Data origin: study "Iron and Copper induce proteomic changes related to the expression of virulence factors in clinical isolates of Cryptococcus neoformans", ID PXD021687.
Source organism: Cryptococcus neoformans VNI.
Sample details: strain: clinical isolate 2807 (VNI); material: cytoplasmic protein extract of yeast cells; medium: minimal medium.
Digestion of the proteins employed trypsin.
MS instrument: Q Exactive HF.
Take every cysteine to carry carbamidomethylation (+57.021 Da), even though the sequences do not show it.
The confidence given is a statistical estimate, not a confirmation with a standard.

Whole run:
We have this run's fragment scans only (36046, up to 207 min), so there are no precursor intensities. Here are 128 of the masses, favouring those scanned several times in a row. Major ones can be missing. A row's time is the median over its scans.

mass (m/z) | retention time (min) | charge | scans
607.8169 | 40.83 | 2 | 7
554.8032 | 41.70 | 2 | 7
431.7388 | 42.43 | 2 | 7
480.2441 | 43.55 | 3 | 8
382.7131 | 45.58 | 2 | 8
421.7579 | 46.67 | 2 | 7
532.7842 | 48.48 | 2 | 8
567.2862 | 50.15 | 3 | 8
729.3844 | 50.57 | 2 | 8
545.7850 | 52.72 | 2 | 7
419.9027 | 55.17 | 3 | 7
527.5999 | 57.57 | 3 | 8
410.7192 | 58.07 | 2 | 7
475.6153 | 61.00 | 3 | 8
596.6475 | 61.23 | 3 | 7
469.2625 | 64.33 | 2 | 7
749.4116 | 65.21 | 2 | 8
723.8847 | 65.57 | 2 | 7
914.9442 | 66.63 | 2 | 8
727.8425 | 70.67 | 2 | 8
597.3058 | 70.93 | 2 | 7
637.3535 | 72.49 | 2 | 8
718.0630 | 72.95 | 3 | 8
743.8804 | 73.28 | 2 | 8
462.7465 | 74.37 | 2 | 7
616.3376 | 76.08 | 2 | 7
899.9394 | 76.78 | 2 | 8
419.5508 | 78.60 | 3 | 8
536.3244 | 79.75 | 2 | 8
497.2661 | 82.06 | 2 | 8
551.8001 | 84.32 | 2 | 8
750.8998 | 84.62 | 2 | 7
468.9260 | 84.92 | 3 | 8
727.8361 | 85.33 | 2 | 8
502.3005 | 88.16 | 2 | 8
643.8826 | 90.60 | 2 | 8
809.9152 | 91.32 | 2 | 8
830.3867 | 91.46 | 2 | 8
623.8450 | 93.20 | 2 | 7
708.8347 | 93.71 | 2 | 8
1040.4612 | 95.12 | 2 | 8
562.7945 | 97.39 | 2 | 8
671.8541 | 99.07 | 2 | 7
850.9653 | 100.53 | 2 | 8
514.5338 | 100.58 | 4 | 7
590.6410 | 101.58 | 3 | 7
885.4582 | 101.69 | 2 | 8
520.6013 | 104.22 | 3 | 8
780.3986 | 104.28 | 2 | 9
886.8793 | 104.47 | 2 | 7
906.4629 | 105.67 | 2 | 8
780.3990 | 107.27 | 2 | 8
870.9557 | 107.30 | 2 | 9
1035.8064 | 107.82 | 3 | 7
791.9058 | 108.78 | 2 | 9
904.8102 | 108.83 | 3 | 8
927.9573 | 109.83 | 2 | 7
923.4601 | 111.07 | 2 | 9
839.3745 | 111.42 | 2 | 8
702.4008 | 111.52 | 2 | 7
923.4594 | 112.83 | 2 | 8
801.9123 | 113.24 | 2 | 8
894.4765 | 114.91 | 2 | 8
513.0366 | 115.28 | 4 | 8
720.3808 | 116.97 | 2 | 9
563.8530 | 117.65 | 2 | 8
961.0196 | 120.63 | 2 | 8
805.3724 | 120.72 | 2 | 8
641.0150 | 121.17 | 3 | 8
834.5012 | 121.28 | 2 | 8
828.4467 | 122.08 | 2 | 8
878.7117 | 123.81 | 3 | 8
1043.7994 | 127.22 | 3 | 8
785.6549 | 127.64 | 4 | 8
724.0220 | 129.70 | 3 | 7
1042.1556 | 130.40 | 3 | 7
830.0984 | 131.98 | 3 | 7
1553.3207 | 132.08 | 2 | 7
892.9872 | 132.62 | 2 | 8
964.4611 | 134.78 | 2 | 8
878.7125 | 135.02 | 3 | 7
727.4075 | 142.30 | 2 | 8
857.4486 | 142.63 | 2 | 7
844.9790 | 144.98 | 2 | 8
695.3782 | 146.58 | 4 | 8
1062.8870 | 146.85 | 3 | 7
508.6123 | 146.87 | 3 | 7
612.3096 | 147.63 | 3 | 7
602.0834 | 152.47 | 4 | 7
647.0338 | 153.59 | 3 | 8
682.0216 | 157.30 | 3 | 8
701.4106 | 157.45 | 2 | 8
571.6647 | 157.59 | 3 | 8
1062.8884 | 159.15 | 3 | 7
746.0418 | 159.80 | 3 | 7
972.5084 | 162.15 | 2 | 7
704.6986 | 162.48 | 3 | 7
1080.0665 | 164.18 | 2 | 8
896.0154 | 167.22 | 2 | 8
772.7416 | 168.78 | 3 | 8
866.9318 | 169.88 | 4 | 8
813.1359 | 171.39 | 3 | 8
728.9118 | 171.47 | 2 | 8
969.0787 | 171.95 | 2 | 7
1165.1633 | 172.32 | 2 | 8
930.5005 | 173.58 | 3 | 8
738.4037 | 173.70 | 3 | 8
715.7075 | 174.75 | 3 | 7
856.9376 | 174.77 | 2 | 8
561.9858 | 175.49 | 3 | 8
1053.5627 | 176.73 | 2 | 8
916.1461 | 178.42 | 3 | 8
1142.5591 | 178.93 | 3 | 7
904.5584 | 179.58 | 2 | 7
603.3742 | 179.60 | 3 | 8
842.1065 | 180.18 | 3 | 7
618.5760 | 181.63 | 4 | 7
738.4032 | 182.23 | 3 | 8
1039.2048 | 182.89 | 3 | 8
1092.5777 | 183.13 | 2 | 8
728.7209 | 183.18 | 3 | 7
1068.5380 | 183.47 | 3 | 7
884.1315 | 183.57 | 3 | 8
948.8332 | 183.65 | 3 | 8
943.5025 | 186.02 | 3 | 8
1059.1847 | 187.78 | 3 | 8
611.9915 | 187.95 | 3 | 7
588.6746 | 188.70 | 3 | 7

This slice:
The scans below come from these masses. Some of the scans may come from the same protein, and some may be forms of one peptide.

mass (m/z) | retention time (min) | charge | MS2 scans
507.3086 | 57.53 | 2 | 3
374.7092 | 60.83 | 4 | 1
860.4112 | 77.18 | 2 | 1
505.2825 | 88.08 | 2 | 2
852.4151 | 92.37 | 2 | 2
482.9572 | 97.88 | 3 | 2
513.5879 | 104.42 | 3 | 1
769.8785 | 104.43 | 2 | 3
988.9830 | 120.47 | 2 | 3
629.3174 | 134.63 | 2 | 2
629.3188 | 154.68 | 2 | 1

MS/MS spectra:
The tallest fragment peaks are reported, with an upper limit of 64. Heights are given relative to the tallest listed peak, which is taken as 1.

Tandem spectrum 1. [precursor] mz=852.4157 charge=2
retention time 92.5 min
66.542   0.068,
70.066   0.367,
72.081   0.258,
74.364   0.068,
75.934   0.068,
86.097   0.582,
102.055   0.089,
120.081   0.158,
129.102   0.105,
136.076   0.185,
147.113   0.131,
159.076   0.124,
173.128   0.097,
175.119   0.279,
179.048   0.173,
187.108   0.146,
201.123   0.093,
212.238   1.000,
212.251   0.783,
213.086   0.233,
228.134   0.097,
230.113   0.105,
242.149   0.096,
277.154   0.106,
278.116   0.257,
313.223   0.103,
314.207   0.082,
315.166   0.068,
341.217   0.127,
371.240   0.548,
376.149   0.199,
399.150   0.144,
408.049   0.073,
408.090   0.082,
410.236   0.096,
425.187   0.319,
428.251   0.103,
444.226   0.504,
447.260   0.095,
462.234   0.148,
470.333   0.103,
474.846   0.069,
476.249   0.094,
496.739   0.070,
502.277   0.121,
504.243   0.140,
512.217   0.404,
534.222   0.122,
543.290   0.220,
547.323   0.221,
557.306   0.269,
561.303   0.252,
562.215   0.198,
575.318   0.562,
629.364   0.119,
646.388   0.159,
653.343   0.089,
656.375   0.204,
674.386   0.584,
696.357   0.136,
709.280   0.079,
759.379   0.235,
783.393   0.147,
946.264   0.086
Ion assignments: 175.119 y1; 371.240 y3; 502.277 y4; 696.357 y6; 783.393 y7; 653.343 y11 2+; 759.379 y13 2+; 399.150 b4; 562.215 b5; 709.280 b6; 159.076 a2; 534.222 a5; 376.149 PDY internal; 447.260 FVLS internal; 70.066 immonium P; 72.081 immonium V; 86.097 immonium L/I; 120.081 immonium F; 136.076 immonium Y
Peptide call: DAPDYFVLSGHMPVR
Confidence in the match: near certain
From: Vacuolar protein (CNAG_01314, J9VKQ6)

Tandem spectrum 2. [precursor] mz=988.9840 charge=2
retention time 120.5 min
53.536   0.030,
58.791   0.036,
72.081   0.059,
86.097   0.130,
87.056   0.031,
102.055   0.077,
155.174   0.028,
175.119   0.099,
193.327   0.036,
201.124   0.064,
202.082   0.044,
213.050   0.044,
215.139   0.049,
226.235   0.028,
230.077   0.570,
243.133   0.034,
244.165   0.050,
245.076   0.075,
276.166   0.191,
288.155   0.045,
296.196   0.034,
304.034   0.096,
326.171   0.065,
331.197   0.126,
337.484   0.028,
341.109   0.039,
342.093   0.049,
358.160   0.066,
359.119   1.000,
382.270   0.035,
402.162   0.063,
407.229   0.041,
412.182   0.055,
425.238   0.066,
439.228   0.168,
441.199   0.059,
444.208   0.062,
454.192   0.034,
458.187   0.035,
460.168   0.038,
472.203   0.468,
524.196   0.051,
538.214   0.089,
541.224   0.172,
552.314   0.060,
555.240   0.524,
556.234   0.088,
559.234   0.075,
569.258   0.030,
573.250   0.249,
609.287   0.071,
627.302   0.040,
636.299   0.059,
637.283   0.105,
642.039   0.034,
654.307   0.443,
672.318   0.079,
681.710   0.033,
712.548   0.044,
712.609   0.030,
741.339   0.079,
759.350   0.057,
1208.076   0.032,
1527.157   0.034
Ion assignments: 175.119 y1; 276.166 y2; 439.228 y3; 552.314 y4; 230.077 b2; 359.119 b3; 472.203 b4; 573.250 b5; 672.318 b6; 759.350 b7; 213.050 b2-NH3; 341.109 b3-H2O; 342.093 b3-NH3; 454.192 b4-H2O; 555.240 b5-H2O; 654.307 b6-H2O; 741.339 b7-H2O; 87.056 a1; 202.082 a2; 444.208 a4; 201.124 TV internal; 215.139 LT internal; 243.133 EL internal; 245.076 DE internal; 288.155 TVS internal; 358.160 DEL internal; 72.081 immonium V; 86.097 immonium L/I; 102.055 immonium E
Peptide call: NDELTVSPFTSSFLYTR
Confidence in the match: near certain
From: Vacuolar protein (CNAG_01314, J9VKQ6)

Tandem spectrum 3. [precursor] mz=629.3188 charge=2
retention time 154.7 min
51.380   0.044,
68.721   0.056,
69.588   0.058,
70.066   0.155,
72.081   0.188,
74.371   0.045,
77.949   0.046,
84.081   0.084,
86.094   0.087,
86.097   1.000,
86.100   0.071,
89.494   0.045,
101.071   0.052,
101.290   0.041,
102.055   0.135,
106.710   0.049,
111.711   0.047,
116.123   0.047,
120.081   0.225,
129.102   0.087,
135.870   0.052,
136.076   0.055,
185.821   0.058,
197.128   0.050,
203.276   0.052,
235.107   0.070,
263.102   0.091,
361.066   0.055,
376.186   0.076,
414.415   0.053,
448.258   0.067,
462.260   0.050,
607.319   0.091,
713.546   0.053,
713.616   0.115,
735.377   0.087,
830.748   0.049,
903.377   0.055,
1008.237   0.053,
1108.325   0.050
Ion assignments: 607.319 y5; 735.377 y6; 263.102 b2; 376.186 b3; 235.107 a2; 86.097 immonium L/I; 101.071 immonium Q; 120.081 immonium F
Peptide call: FDLFQGIFDR
Confidence in the match: very likely
From: Vacuolar protein (CNAG_01314, J9VKQ6)

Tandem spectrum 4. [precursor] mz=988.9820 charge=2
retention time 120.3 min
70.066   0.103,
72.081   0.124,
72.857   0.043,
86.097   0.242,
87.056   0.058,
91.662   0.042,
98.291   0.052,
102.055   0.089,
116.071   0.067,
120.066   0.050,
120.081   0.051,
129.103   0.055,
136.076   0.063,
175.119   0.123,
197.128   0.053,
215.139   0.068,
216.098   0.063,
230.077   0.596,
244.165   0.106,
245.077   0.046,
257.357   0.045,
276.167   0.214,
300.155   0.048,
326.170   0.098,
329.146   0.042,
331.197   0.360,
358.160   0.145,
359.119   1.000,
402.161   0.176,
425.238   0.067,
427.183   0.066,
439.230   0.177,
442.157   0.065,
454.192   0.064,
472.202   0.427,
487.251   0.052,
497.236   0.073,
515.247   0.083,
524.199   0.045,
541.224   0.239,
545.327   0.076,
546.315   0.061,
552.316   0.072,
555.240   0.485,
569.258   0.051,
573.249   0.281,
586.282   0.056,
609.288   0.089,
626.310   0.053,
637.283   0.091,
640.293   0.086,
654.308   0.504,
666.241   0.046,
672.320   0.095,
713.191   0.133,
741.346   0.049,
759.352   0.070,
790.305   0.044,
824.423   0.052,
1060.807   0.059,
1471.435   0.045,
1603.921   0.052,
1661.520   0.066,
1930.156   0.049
The same precursor as scan 2 and at about the same time. Shared peaks include that scan's b4, b5, b6, b7, y1, y2, y3 and y4.
Ion assignments: 175.119 y1; 276.167 y2; 439.230 y3; 552.316 y4; 230.077 b2; 359.119 b3; 472.202 b4; 573.249 b5; 672.320 b6; 759.352 b7; 454.192 b4-H2O; 555.240 b5-H2O; 654.308 b6-H2O; 741.346 b7-H2O; 87.056 a1; 197.128 LT-H2O internal; 215.139 LT internal; 245.077 DE internal; 358.160 DEL internal; 70.066 immonium P; 72.081 immonium V; 86.097 immonium L/I; 102.055 immonium E; 120.081 immonium F; 136.076 immonium Y
Peptide call: NDELTVSPFTSSFLYTR
Confidence in the match: near certain
From: Vacuolar protein (CNAG_01314, J9VKQ6)

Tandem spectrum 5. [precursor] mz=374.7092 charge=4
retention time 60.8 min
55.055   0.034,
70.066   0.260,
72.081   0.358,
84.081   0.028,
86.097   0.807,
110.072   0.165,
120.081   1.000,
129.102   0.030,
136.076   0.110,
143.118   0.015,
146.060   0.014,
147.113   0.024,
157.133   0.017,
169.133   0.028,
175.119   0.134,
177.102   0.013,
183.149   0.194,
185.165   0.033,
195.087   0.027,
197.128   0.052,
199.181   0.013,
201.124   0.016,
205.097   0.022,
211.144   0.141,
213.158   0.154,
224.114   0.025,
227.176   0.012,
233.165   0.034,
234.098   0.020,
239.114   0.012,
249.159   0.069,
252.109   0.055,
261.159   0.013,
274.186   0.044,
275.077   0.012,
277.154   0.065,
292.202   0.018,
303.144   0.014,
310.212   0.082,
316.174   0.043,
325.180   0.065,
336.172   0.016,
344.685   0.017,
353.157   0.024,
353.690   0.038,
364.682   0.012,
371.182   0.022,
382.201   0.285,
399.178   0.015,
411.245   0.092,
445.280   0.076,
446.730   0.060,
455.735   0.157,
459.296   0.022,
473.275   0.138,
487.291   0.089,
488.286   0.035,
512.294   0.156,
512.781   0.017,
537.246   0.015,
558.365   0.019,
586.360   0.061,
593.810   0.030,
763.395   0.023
Ion assignments: 175.119 y1; 274.186 y2; 411.245 y3; 512.294 y4; 325.180 y5 2+; 353.690 y6 2+; 763.395 y7; 382.201 y7 2+; 455.735 y8 2+; 593.810 y10 2+; 197.128 b2; 310.212 b3; 473.275 b4; 586.360 b5; 316.174 y5-H2O 2+; 344.685 y6-H2O 2+; 446.730 y8-H2O 2+; 292.202 b3-H2O; 169.133 a2; 445.280 a4; 558.365 a5; 177.102 FG-CO internal; 183.149 PI-CO internal; 195.087 GH internal; 205.097 FG internal; 211.144 PI internal; 233.165 LF-CO internal; 239.114 HT internal; 249.159 IY-CO internal; 252.109 GGH internal; 261.159 LF internal; 277.154 IY internal; 353.157 GGHT internal; 399.178 FGGH internal; 487.291 PIYL internal; 70.066 immonium P; 72.081 immonium V; 86.097 immonium L/I; 110.072 immonium H; 120.081 immonium F; 136.076 immonium Y
Peptide call: VPIYLFGGHTHVR
Confidence in the match: near certain
From: Vacuolar protein (CNAG_01314, J9VKQ6)

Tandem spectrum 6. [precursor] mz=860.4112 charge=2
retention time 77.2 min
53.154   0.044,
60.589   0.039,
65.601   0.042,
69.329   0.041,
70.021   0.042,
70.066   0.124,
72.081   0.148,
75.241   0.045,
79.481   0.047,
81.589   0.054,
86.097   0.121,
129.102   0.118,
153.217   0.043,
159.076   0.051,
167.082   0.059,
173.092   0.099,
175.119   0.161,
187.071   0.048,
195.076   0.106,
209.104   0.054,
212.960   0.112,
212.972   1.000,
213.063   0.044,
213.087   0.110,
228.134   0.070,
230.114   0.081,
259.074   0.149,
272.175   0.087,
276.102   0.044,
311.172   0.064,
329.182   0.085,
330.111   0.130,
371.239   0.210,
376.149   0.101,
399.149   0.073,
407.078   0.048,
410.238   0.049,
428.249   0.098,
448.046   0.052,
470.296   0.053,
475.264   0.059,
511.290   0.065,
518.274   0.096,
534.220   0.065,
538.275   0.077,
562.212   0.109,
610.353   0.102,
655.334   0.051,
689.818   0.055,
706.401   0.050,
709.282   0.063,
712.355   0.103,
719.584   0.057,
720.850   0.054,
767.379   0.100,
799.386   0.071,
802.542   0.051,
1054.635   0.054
Compared with scan 1, the neutral mass is about 15.99 Da heavier. Shared peaks include that scan's b4, b5, b6, y1 and y3. Moved by the same mass, divided by the ion's charge: scan 1's y4 to 518.274, y6 to 712.355, y7 to 799.386, y13 2+ to 767.379.
Ion assignments: 175.119 y1; 371.239 y3; 518.274 y4; 655.334 y5; 712.355 y6; 799.386 y7; 767.379 y13 2+; 187.071 b2; 399.149 b4; 562.212 b5; 709.282 b6; 159.076 a2; 534.220 a5; 376.149 PDY internal; 70.066 immonium P; 72.081 immonium V; 86.097 immonium L/I
Peptide call: DAPDYFVLSGHM(+15.99)PVR
Confidence in the match: near certain
From: Vacuolar protein (CNAG_01314, J9VKQ6)

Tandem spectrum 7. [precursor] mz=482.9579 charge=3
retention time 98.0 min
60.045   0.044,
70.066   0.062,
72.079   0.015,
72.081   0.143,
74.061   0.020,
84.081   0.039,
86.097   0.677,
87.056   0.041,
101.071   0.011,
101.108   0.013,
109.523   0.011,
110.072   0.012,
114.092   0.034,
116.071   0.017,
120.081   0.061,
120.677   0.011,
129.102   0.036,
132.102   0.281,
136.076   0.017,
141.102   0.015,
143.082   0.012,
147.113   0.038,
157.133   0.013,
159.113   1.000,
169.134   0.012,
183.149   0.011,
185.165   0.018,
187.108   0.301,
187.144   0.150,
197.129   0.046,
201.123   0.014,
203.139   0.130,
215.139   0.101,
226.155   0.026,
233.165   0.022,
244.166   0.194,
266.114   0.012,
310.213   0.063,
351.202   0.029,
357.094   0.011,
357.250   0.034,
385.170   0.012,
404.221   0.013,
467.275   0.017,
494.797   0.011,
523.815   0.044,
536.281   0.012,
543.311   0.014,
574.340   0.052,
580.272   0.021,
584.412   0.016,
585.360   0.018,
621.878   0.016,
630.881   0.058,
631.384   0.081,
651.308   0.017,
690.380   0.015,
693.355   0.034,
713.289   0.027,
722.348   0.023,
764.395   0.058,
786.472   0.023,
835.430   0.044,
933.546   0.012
Ion assignments: 147.113 y1; 74.061 y1 2+; 244.166 y2; 357.250 y3; 584.412 y5; 786.472 y7; 933.546 y8; 467.275 y8 2+; 523.815 y9 2+; 574.340 y10 2+; 630.881 y11 2+; 187.108 b2; 129.102 y1-H2O; 226.155 y2-H2O; 621.878 y11-H2O 2+; 60.045 a1; 159.113 a2; 187.144 LT-CO internal; 197.129 LT-H2O internal; 215.139 LT internal; 310.213 VLP internal; 70.066 immonium P; 72.081 immonium V; 84.081 immonium K-NH3; 86.097 immonium L/I; 101.108 immonium K; 120.081 immonium F; 631.384 y11 2+ M+1
Peptide call: SVLTLFSDKVLPK
Confidence in the match: near certain
From: Vacuolar protein (CNAG_01314, J9VKQ6)

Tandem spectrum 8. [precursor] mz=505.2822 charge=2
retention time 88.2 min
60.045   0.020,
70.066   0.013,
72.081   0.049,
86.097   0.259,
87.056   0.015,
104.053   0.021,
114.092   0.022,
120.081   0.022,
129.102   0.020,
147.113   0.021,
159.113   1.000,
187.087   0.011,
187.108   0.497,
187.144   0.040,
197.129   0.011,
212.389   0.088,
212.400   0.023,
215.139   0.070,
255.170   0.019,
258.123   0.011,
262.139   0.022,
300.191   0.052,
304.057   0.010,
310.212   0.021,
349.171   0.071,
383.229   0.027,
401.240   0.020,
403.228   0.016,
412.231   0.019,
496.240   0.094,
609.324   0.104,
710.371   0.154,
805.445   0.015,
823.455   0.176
Relative to scan 7, this peptide measures about 437.30 Da lighter. The peaks in common include scan 7's b2 and y1. Moved by the same mass, divided by the ion's charge: scan 7's y7 to 349.171 (y3 here), y8 to 496.240 (y4 here), y11 2+ to 412.231 (y7 2+ here).
Ion assignments: 147.113 y1; 262.139 y2; 349.171 y3; 496.240 y4; 609.324 y5; 710.371 y6; 823.455 y7; 412.231 y7 2+; 187.108 b2; 300.191 b3; 401.240 b4; 129.102 y1-H2O; 805.445 y7-H2O; 403.228 y7-H2O 2+; 383.229 b4-H2O; 60.045 a1; 159.113 a2; 187.144 LT-CO internal; 197.129 LT-H2O internal; 215.139 LT internal; 72.081 immonium V; 86.097 immonium L/I; 120.081 immonium F
Peptide call: SVLTLFSDK
Confidence in the match: near certain
From: Vacuolar protein (CNAG_01314, J9VKQ6)

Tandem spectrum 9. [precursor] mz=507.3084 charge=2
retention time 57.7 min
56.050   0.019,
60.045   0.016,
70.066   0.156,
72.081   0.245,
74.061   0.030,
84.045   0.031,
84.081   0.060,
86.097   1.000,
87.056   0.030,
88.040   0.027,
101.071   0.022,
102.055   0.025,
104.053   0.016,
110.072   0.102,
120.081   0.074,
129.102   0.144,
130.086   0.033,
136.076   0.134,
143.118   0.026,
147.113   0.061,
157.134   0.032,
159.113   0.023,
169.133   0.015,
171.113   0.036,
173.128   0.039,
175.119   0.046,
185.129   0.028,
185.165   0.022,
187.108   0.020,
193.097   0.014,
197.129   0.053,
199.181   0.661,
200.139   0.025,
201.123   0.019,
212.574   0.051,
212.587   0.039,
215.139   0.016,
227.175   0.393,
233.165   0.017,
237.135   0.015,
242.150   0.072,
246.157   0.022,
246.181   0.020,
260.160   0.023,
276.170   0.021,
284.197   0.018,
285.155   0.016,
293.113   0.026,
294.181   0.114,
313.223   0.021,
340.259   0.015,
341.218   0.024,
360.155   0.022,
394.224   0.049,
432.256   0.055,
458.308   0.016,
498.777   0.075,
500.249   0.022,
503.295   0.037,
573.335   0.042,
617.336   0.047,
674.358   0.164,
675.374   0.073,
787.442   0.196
Ion assignments: 175.119 y1; 432.256 y4; 503.295 y5; 617.336 y6; 674.358 y7; 787.442 y8; 394.224 y8 2+; 227.175 b2; 340.259 b3; 199.181 a2; 143.118 IG-CO internal; 171.113 IG internal; 173.128 SL-CO internal; 201.123 SL internal; 284.197 IIG internal; 285.155 IGN internal; 60.045 immonium S; 86.097 immonium L/I; 87.056 immonium N
Peptide call: IIIGNAGSLR
Confidence in the match: near certain
From: Vacuolar protein (CNAG_01314, J9VKQ6)

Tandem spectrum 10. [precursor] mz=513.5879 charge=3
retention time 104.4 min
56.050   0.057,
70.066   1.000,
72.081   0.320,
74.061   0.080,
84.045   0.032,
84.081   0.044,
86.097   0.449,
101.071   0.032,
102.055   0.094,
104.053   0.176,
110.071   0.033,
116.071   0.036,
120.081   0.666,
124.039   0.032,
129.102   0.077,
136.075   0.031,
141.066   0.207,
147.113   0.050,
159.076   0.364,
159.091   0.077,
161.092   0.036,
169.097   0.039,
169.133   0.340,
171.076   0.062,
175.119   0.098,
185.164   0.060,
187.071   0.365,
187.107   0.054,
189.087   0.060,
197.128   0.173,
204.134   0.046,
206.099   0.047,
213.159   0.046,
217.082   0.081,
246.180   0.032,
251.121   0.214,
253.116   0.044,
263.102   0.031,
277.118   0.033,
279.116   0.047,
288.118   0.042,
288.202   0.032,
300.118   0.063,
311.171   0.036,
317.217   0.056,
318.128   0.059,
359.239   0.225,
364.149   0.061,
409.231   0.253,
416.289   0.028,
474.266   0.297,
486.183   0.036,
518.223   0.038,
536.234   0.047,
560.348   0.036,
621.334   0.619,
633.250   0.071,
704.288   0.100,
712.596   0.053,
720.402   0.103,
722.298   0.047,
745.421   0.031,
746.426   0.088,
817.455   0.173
Ion assignments: 175.119 y1; 288.202 y2; 359.239 y3; 474.266 y4; 621.334 y5; 311.171 y5 2+; 720.402 y6; 817.455 y7; 409.231 y7 2+; 187.071 b2; 288.118 b3; 722.298 b7; 486.183 b5-H2O; 633.250 b6-H2O; 704.288 b7-H2O; 159.076 a2; 161.092 TS-CO internal; 169.097 AP internal; 169.133 PV-CO internal; 171.076 TS-H2O internal; 189.087 TS internal; 197.128 PV internal; 217.082 SE internal; 263.102 FD internal; 277.118 EF internal; 300.118 ETS-H2O internal; 318.128 ETS internal; 364.149 SEF internal; 70.066 immonium P; 72.081 immonium V; 74.061 immonium T; 84.045 immonium E-H2O; 86.097 immonium L/I; 102.055 immonium E; 120.081 immonium F
Peptide call: GETSEFAPVFDAIR
Confidence in the match: near certain
From: Vacuolar protein (CNAG_01314, J9VKQ6)

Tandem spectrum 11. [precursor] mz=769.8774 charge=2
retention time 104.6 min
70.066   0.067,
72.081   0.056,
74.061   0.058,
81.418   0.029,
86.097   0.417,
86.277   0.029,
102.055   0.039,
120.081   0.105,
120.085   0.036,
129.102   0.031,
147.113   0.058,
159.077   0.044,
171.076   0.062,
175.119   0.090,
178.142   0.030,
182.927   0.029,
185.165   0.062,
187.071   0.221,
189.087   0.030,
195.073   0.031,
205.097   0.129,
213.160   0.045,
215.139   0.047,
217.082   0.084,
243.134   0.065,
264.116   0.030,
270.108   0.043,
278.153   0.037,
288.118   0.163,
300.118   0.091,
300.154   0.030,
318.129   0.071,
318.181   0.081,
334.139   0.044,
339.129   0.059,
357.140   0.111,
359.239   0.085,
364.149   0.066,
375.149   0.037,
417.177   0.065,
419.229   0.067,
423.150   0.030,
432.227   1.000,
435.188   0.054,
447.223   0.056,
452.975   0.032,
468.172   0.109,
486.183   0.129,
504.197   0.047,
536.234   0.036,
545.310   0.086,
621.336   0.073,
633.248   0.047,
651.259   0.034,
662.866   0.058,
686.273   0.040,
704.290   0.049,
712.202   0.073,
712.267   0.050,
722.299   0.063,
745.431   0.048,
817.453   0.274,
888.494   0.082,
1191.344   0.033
The same neutral mass as scan 10, in a different charge state and at about the same time. The peaks in common include that scan's b2, b3, b7, y1, y3, y5 and y7.
Ion assignments: 175.119 y1; 359.239 y3; 621.336 y5; 817.453 y7; 888.494 y8; 187.071 b2; 288.118 b3; 375.149 b4; 504.197 b5; 651.259 b6; 722.299 b7; 270.108 b3-H2O; 357.140 b4-H2O; 486.183 b5-H2O; 633.248 b6-H2O; 704.290 b7-H2O; 159.077 a2; 171.076 TS-H2O internal; 189.087 TS internal; 217.082 SE internal; 300.118 ETS-H2O internal; 300.154 DAI internal; 318.129 ETS internal; 334.139 FDA internal; 364.149 SEF internal; 435.188 SEFA internal; 70.066 immonium P; 72.081 immonium V; 74.061 immonium T; 86.097 immonium L/I; 102.055 immonium E; 120.081 immonium F
Peptide call: GETSEFAPVFDAIR
Confidence in the match: near certain
From: Vacuolar protein (CNAG_01314, J9VKQ6)
Likely interfering peptide: FGLEGCESLIPGMK (2+, m/z 769.37): 147.113 y1; 205.097 b2; 278.153 y2; 318.181 b3; 432.227 y4; 447.223 b4; 545.310 y5; 745.431 y7

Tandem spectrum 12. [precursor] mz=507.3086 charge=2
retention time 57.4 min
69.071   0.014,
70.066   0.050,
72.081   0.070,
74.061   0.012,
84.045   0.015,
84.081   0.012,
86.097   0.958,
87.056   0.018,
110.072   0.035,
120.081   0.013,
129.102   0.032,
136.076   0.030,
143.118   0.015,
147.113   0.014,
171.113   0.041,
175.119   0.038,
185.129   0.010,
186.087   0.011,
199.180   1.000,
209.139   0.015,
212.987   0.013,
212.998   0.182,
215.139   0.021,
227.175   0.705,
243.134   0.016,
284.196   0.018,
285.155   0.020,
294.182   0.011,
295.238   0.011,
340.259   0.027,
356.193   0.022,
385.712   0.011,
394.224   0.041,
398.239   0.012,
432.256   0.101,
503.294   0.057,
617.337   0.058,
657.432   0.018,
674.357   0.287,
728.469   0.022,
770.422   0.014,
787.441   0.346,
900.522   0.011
Same precursor as scan 9 and at about the same time. Recurring here: that scan's b3, y1, y4, y5, y6, y7, y8 and y8 2+.
Ion assignments: 175.119 y1; 432.256 y4; 503.294 y5; 617.337 y6; 674.357 y7; 787.441 y8; 394.224 y8 2+; 900.522 y9; 227.175 b2; 340.259 b3; 385.712 y8-NH3 2+; 199.180 a2; 143.118 IG-CO internal; 171.113 IG internal; 186.087 NA internal; 284.196 IIG internal; 285.155 IGN internal; 356.193 IGNA internal; 398.239 IIGN internal; 86.097 immonium L/I; 87.056 immonium N
Peptide call: IIIGNAGSLR
Confidence in the match: near certain
From: Vacuolar protein (CNAG_01314, J9VKQ6)

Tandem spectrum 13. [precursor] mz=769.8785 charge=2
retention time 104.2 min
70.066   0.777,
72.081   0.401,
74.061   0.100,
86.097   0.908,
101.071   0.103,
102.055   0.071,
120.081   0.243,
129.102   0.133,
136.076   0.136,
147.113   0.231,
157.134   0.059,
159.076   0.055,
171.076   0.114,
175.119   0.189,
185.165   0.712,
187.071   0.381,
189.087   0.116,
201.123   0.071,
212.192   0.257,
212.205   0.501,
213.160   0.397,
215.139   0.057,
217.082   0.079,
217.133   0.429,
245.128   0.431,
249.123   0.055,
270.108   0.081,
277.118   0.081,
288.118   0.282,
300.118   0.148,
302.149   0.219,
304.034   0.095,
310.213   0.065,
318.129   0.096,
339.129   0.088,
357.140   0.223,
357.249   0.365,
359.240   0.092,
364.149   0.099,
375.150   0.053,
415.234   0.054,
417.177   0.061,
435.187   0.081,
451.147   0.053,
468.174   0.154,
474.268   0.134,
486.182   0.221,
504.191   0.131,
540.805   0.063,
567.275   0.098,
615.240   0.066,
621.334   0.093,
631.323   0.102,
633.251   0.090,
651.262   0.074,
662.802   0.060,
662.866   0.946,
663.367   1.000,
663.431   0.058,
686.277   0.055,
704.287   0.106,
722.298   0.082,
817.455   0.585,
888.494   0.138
Same neutral mass as scan 10, in a different charge state and at about the same time. Recurring here: that scan's b2, b3, b7, y1, y3, y4, y5 and y7.
Ion assignments: 175.119 y1; 359.240 y3; 474.268 y4; 621.334 y5; 817.455 y7; 888.494 y8; 187.071 b2; 288.118 b3; 375.150 b4; 504.191 b5; 651.262 b6; 722.298 b7; 270.108 b3-H2O; 357.140 b4-H2O; 486.182 b5-H2O; 633.251 b6-H2O; 704.287 b7-H2O; 159.076 a2; 300.118 ETS-H2O internal; 318.129 ETS internal; 364.149 SEF internal; 415.234 FAPV internal; 435.187 SEFA internal; 70.066 immonium P; 72.081 immonium V; 74.061 immonium T; 86.097 immonium L/I; 102.055 immonium E; 120.081 immonium F
Peptide call: GETSEFAPVFDAIR
Confidence in the match: near certain
From: Vacuolar protein (CNAG_01314, J9VKQ6)

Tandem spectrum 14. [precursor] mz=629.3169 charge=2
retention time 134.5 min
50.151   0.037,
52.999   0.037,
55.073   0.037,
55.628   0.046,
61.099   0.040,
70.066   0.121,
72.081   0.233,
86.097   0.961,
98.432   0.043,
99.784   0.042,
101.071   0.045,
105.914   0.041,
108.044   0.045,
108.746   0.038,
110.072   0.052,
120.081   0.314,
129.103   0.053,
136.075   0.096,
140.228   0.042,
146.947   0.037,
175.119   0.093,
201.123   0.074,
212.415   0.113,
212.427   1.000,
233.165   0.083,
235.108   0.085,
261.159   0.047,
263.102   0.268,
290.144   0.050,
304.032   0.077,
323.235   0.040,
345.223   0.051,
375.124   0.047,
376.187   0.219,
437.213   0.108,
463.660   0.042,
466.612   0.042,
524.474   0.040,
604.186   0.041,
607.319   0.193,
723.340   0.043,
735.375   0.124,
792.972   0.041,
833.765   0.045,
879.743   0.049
Same precursor as scan 3, but 20 min earlier. Shared peaks include that scan's b2, b3, y5 and y6.
Ion assignments: 175.119 y1; 290.144 y2; 437.213 y3; 607.319 y5; 735.375 y6; 263.102 b2; 376.187 b3; 235.108 a2; 233.165 LF-CO internal; 261.159 LF internal; 86.097 immonium L/I; 101.071 immonium Q; 120.081 immonium F
Peptide call: FDLFQGIFDR
Confidence in the match: near certain
From: Vacuolar protein (CNAG_01314, J9VKQ6)

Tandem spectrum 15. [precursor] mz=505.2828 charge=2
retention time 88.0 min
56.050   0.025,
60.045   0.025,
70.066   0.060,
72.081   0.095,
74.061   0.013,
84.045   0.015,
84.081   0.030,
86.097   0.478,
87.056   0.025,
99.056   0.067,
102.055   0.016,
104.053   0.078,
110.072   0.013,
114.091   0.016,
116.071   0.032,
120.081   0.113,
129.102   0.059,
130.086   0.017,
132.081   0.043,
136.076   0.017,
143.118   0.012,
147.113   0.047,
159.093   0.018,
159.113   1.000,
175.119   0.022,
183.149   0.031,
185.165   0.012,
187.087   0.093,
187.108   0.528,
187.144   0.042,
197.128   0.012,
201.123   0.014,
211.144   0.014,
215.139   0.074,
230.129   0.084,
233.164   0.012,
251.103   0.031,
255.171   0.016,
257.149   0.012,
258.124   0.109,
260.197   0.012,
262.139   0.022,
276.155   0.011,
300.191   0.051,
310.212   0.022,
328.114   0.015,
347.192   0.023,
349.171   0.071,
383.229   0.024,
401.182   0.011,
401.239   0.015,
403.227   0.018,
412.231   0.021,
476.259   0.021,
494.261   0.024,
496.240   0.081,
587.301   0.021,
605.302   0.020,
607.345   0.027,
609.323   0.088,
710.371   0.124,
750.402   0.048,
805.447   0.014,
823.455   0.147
Same precursor as scan 8 and at about the same time. The peaks in common include that scan's y1, y2, y3, y4, y5, y6, y7 and y7 2+.
Ion assignments: 147.113 y1; 262.139 y2; 349.171 y3; 496.240 y4; 609.323 y5; 710.371 y6; 823.455 y7; 412.231 y7 2+; 187.108 b2; 300.191 b3; 401.239 b4; 129.102 y1-H2O; 130.086 y1-NH3; 805.447 y7-H2O; 403.227 y7-H2O 2+; 383.229 b4-H2O; 60.045 a1; 159.113 a2; 187.144 LT-CO internal; 197.128 LT-H2O internal; 215.139 LT internal; 72.081 immonium V; 74.061 immonium T; 84.081 immonium K-NH3; 86.097 immonium L/I; 120.081 immonium F
Peptide call: SVLTLFSDK
Confidence in the match: near certain
From: Vacuolar protein (CNAG_01314, J9VKQ6)

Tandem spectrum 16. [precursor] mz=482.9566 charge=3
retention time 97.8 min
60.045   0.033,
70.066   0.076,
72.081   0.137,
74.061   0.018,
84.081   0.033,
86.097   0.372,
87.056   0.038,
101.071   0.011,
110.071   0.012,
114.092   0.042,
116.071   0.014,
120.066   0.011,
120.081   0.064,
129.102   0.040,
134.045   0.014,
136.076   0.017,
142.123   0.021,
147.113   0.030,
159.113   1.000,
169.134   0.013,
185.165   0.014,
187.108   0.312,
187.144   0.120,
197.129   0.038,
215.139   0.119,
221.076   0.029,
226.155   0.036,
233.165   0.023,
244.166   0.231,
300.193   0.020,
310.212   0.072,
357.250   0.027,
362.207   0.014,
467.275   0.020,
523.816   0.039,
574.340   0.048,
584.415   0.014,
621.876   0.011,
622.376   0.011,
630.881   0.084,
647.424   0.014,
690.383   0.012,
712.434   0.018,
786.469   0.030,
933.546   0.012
Same precursor as scan 7 and at about the same time. Shared peaks include that scan's y3, y5, y7, y8, y8 2+, y9 2+, y10 2+ and y11 2+.
Ion assignments: 147.113 y1; 74.061 y1 2+; 244.166 y2; 357.250 y3; 584.415 y5; 786.469 y7; 933.546 y8; 467.275 y8 2+; 523.816 y9 2+; 574.340 y10 2+; 630.881 y11 2+; 187.108 b2; 300.193 b3; 129.102 y1-H2O; 226.155 y2-H2O; 621.876 y11-H2O 2+; 60.045 a1; 159.113 a2; 187.144 LT-CO internal; 197.129 LT-H2O internal; 215.139 LT internal; 310.212 VLP internal; 362.207 TLF internal; 70.066 immonium P; 72.081 immonium V; 84.081 immonium K-NH3; 86.097 immonium L/I; 120.081 immonium F; 622.376 y11-H2O 2+ M+1
Peptide call: SVLTLFSDKVLPK
Confidence in the match: near certain
From: Vacuolar protein (CNAG_01314, J9VKQ6)

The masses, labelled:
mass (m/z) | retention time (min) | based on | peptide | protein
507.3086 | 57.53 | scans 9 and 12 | IIIGNAGSLR | Vacuolar protein (J9VKQ6)
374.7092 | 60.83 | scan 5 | VPIYLFGGHTHVR | Vacuolar protein (J9VKQ6)
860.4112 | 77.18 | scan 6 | DAPDYFVLSGHM(+15.99)PVR | Vacuolar protein (J9VKQ6)
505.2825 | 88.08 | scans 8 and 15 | SVLTLFSDK | Vacuolar protein (J9VKQ6)
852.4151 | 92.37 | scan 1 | DAPDYFVLSGHMPVR | Vacuolar protein (J9VKQ6)
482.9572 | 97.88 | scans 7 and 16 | SVLTLFSDKVLPK | Vacuolar protein (J9VKQ6)
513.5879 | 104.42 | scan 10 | GETSEFAPVFDAIR | Vacuolar protein (J9VKQ6)
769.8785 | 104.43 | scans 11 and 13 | GETSEFAPVFDAIR | Vacuolar protein (J9VKQ6)
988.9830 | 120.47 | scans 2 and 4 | NDELTVSPFTSSFLYTR | Vacuolar protein (J9VKQ6)
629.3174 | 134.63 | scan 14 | FDLFQGIFDR | Vacuolar protein (J9VKQ6)
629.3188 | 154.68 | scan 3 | FDLFQGIFDR | Vacuolar protein (J9VKQ6)

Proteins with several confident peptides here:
- Scans 1, 2, 3, 4, 5, 6, 7, 8, 9, 10, 11, 12, 13, 14, 15 and 16: 8 peptides of Vacuolar protein (CNAG_01314, J9VKQ6). These scans cover residues 211-239, 245-257, 363-375 and 392-428 of its 604 residues.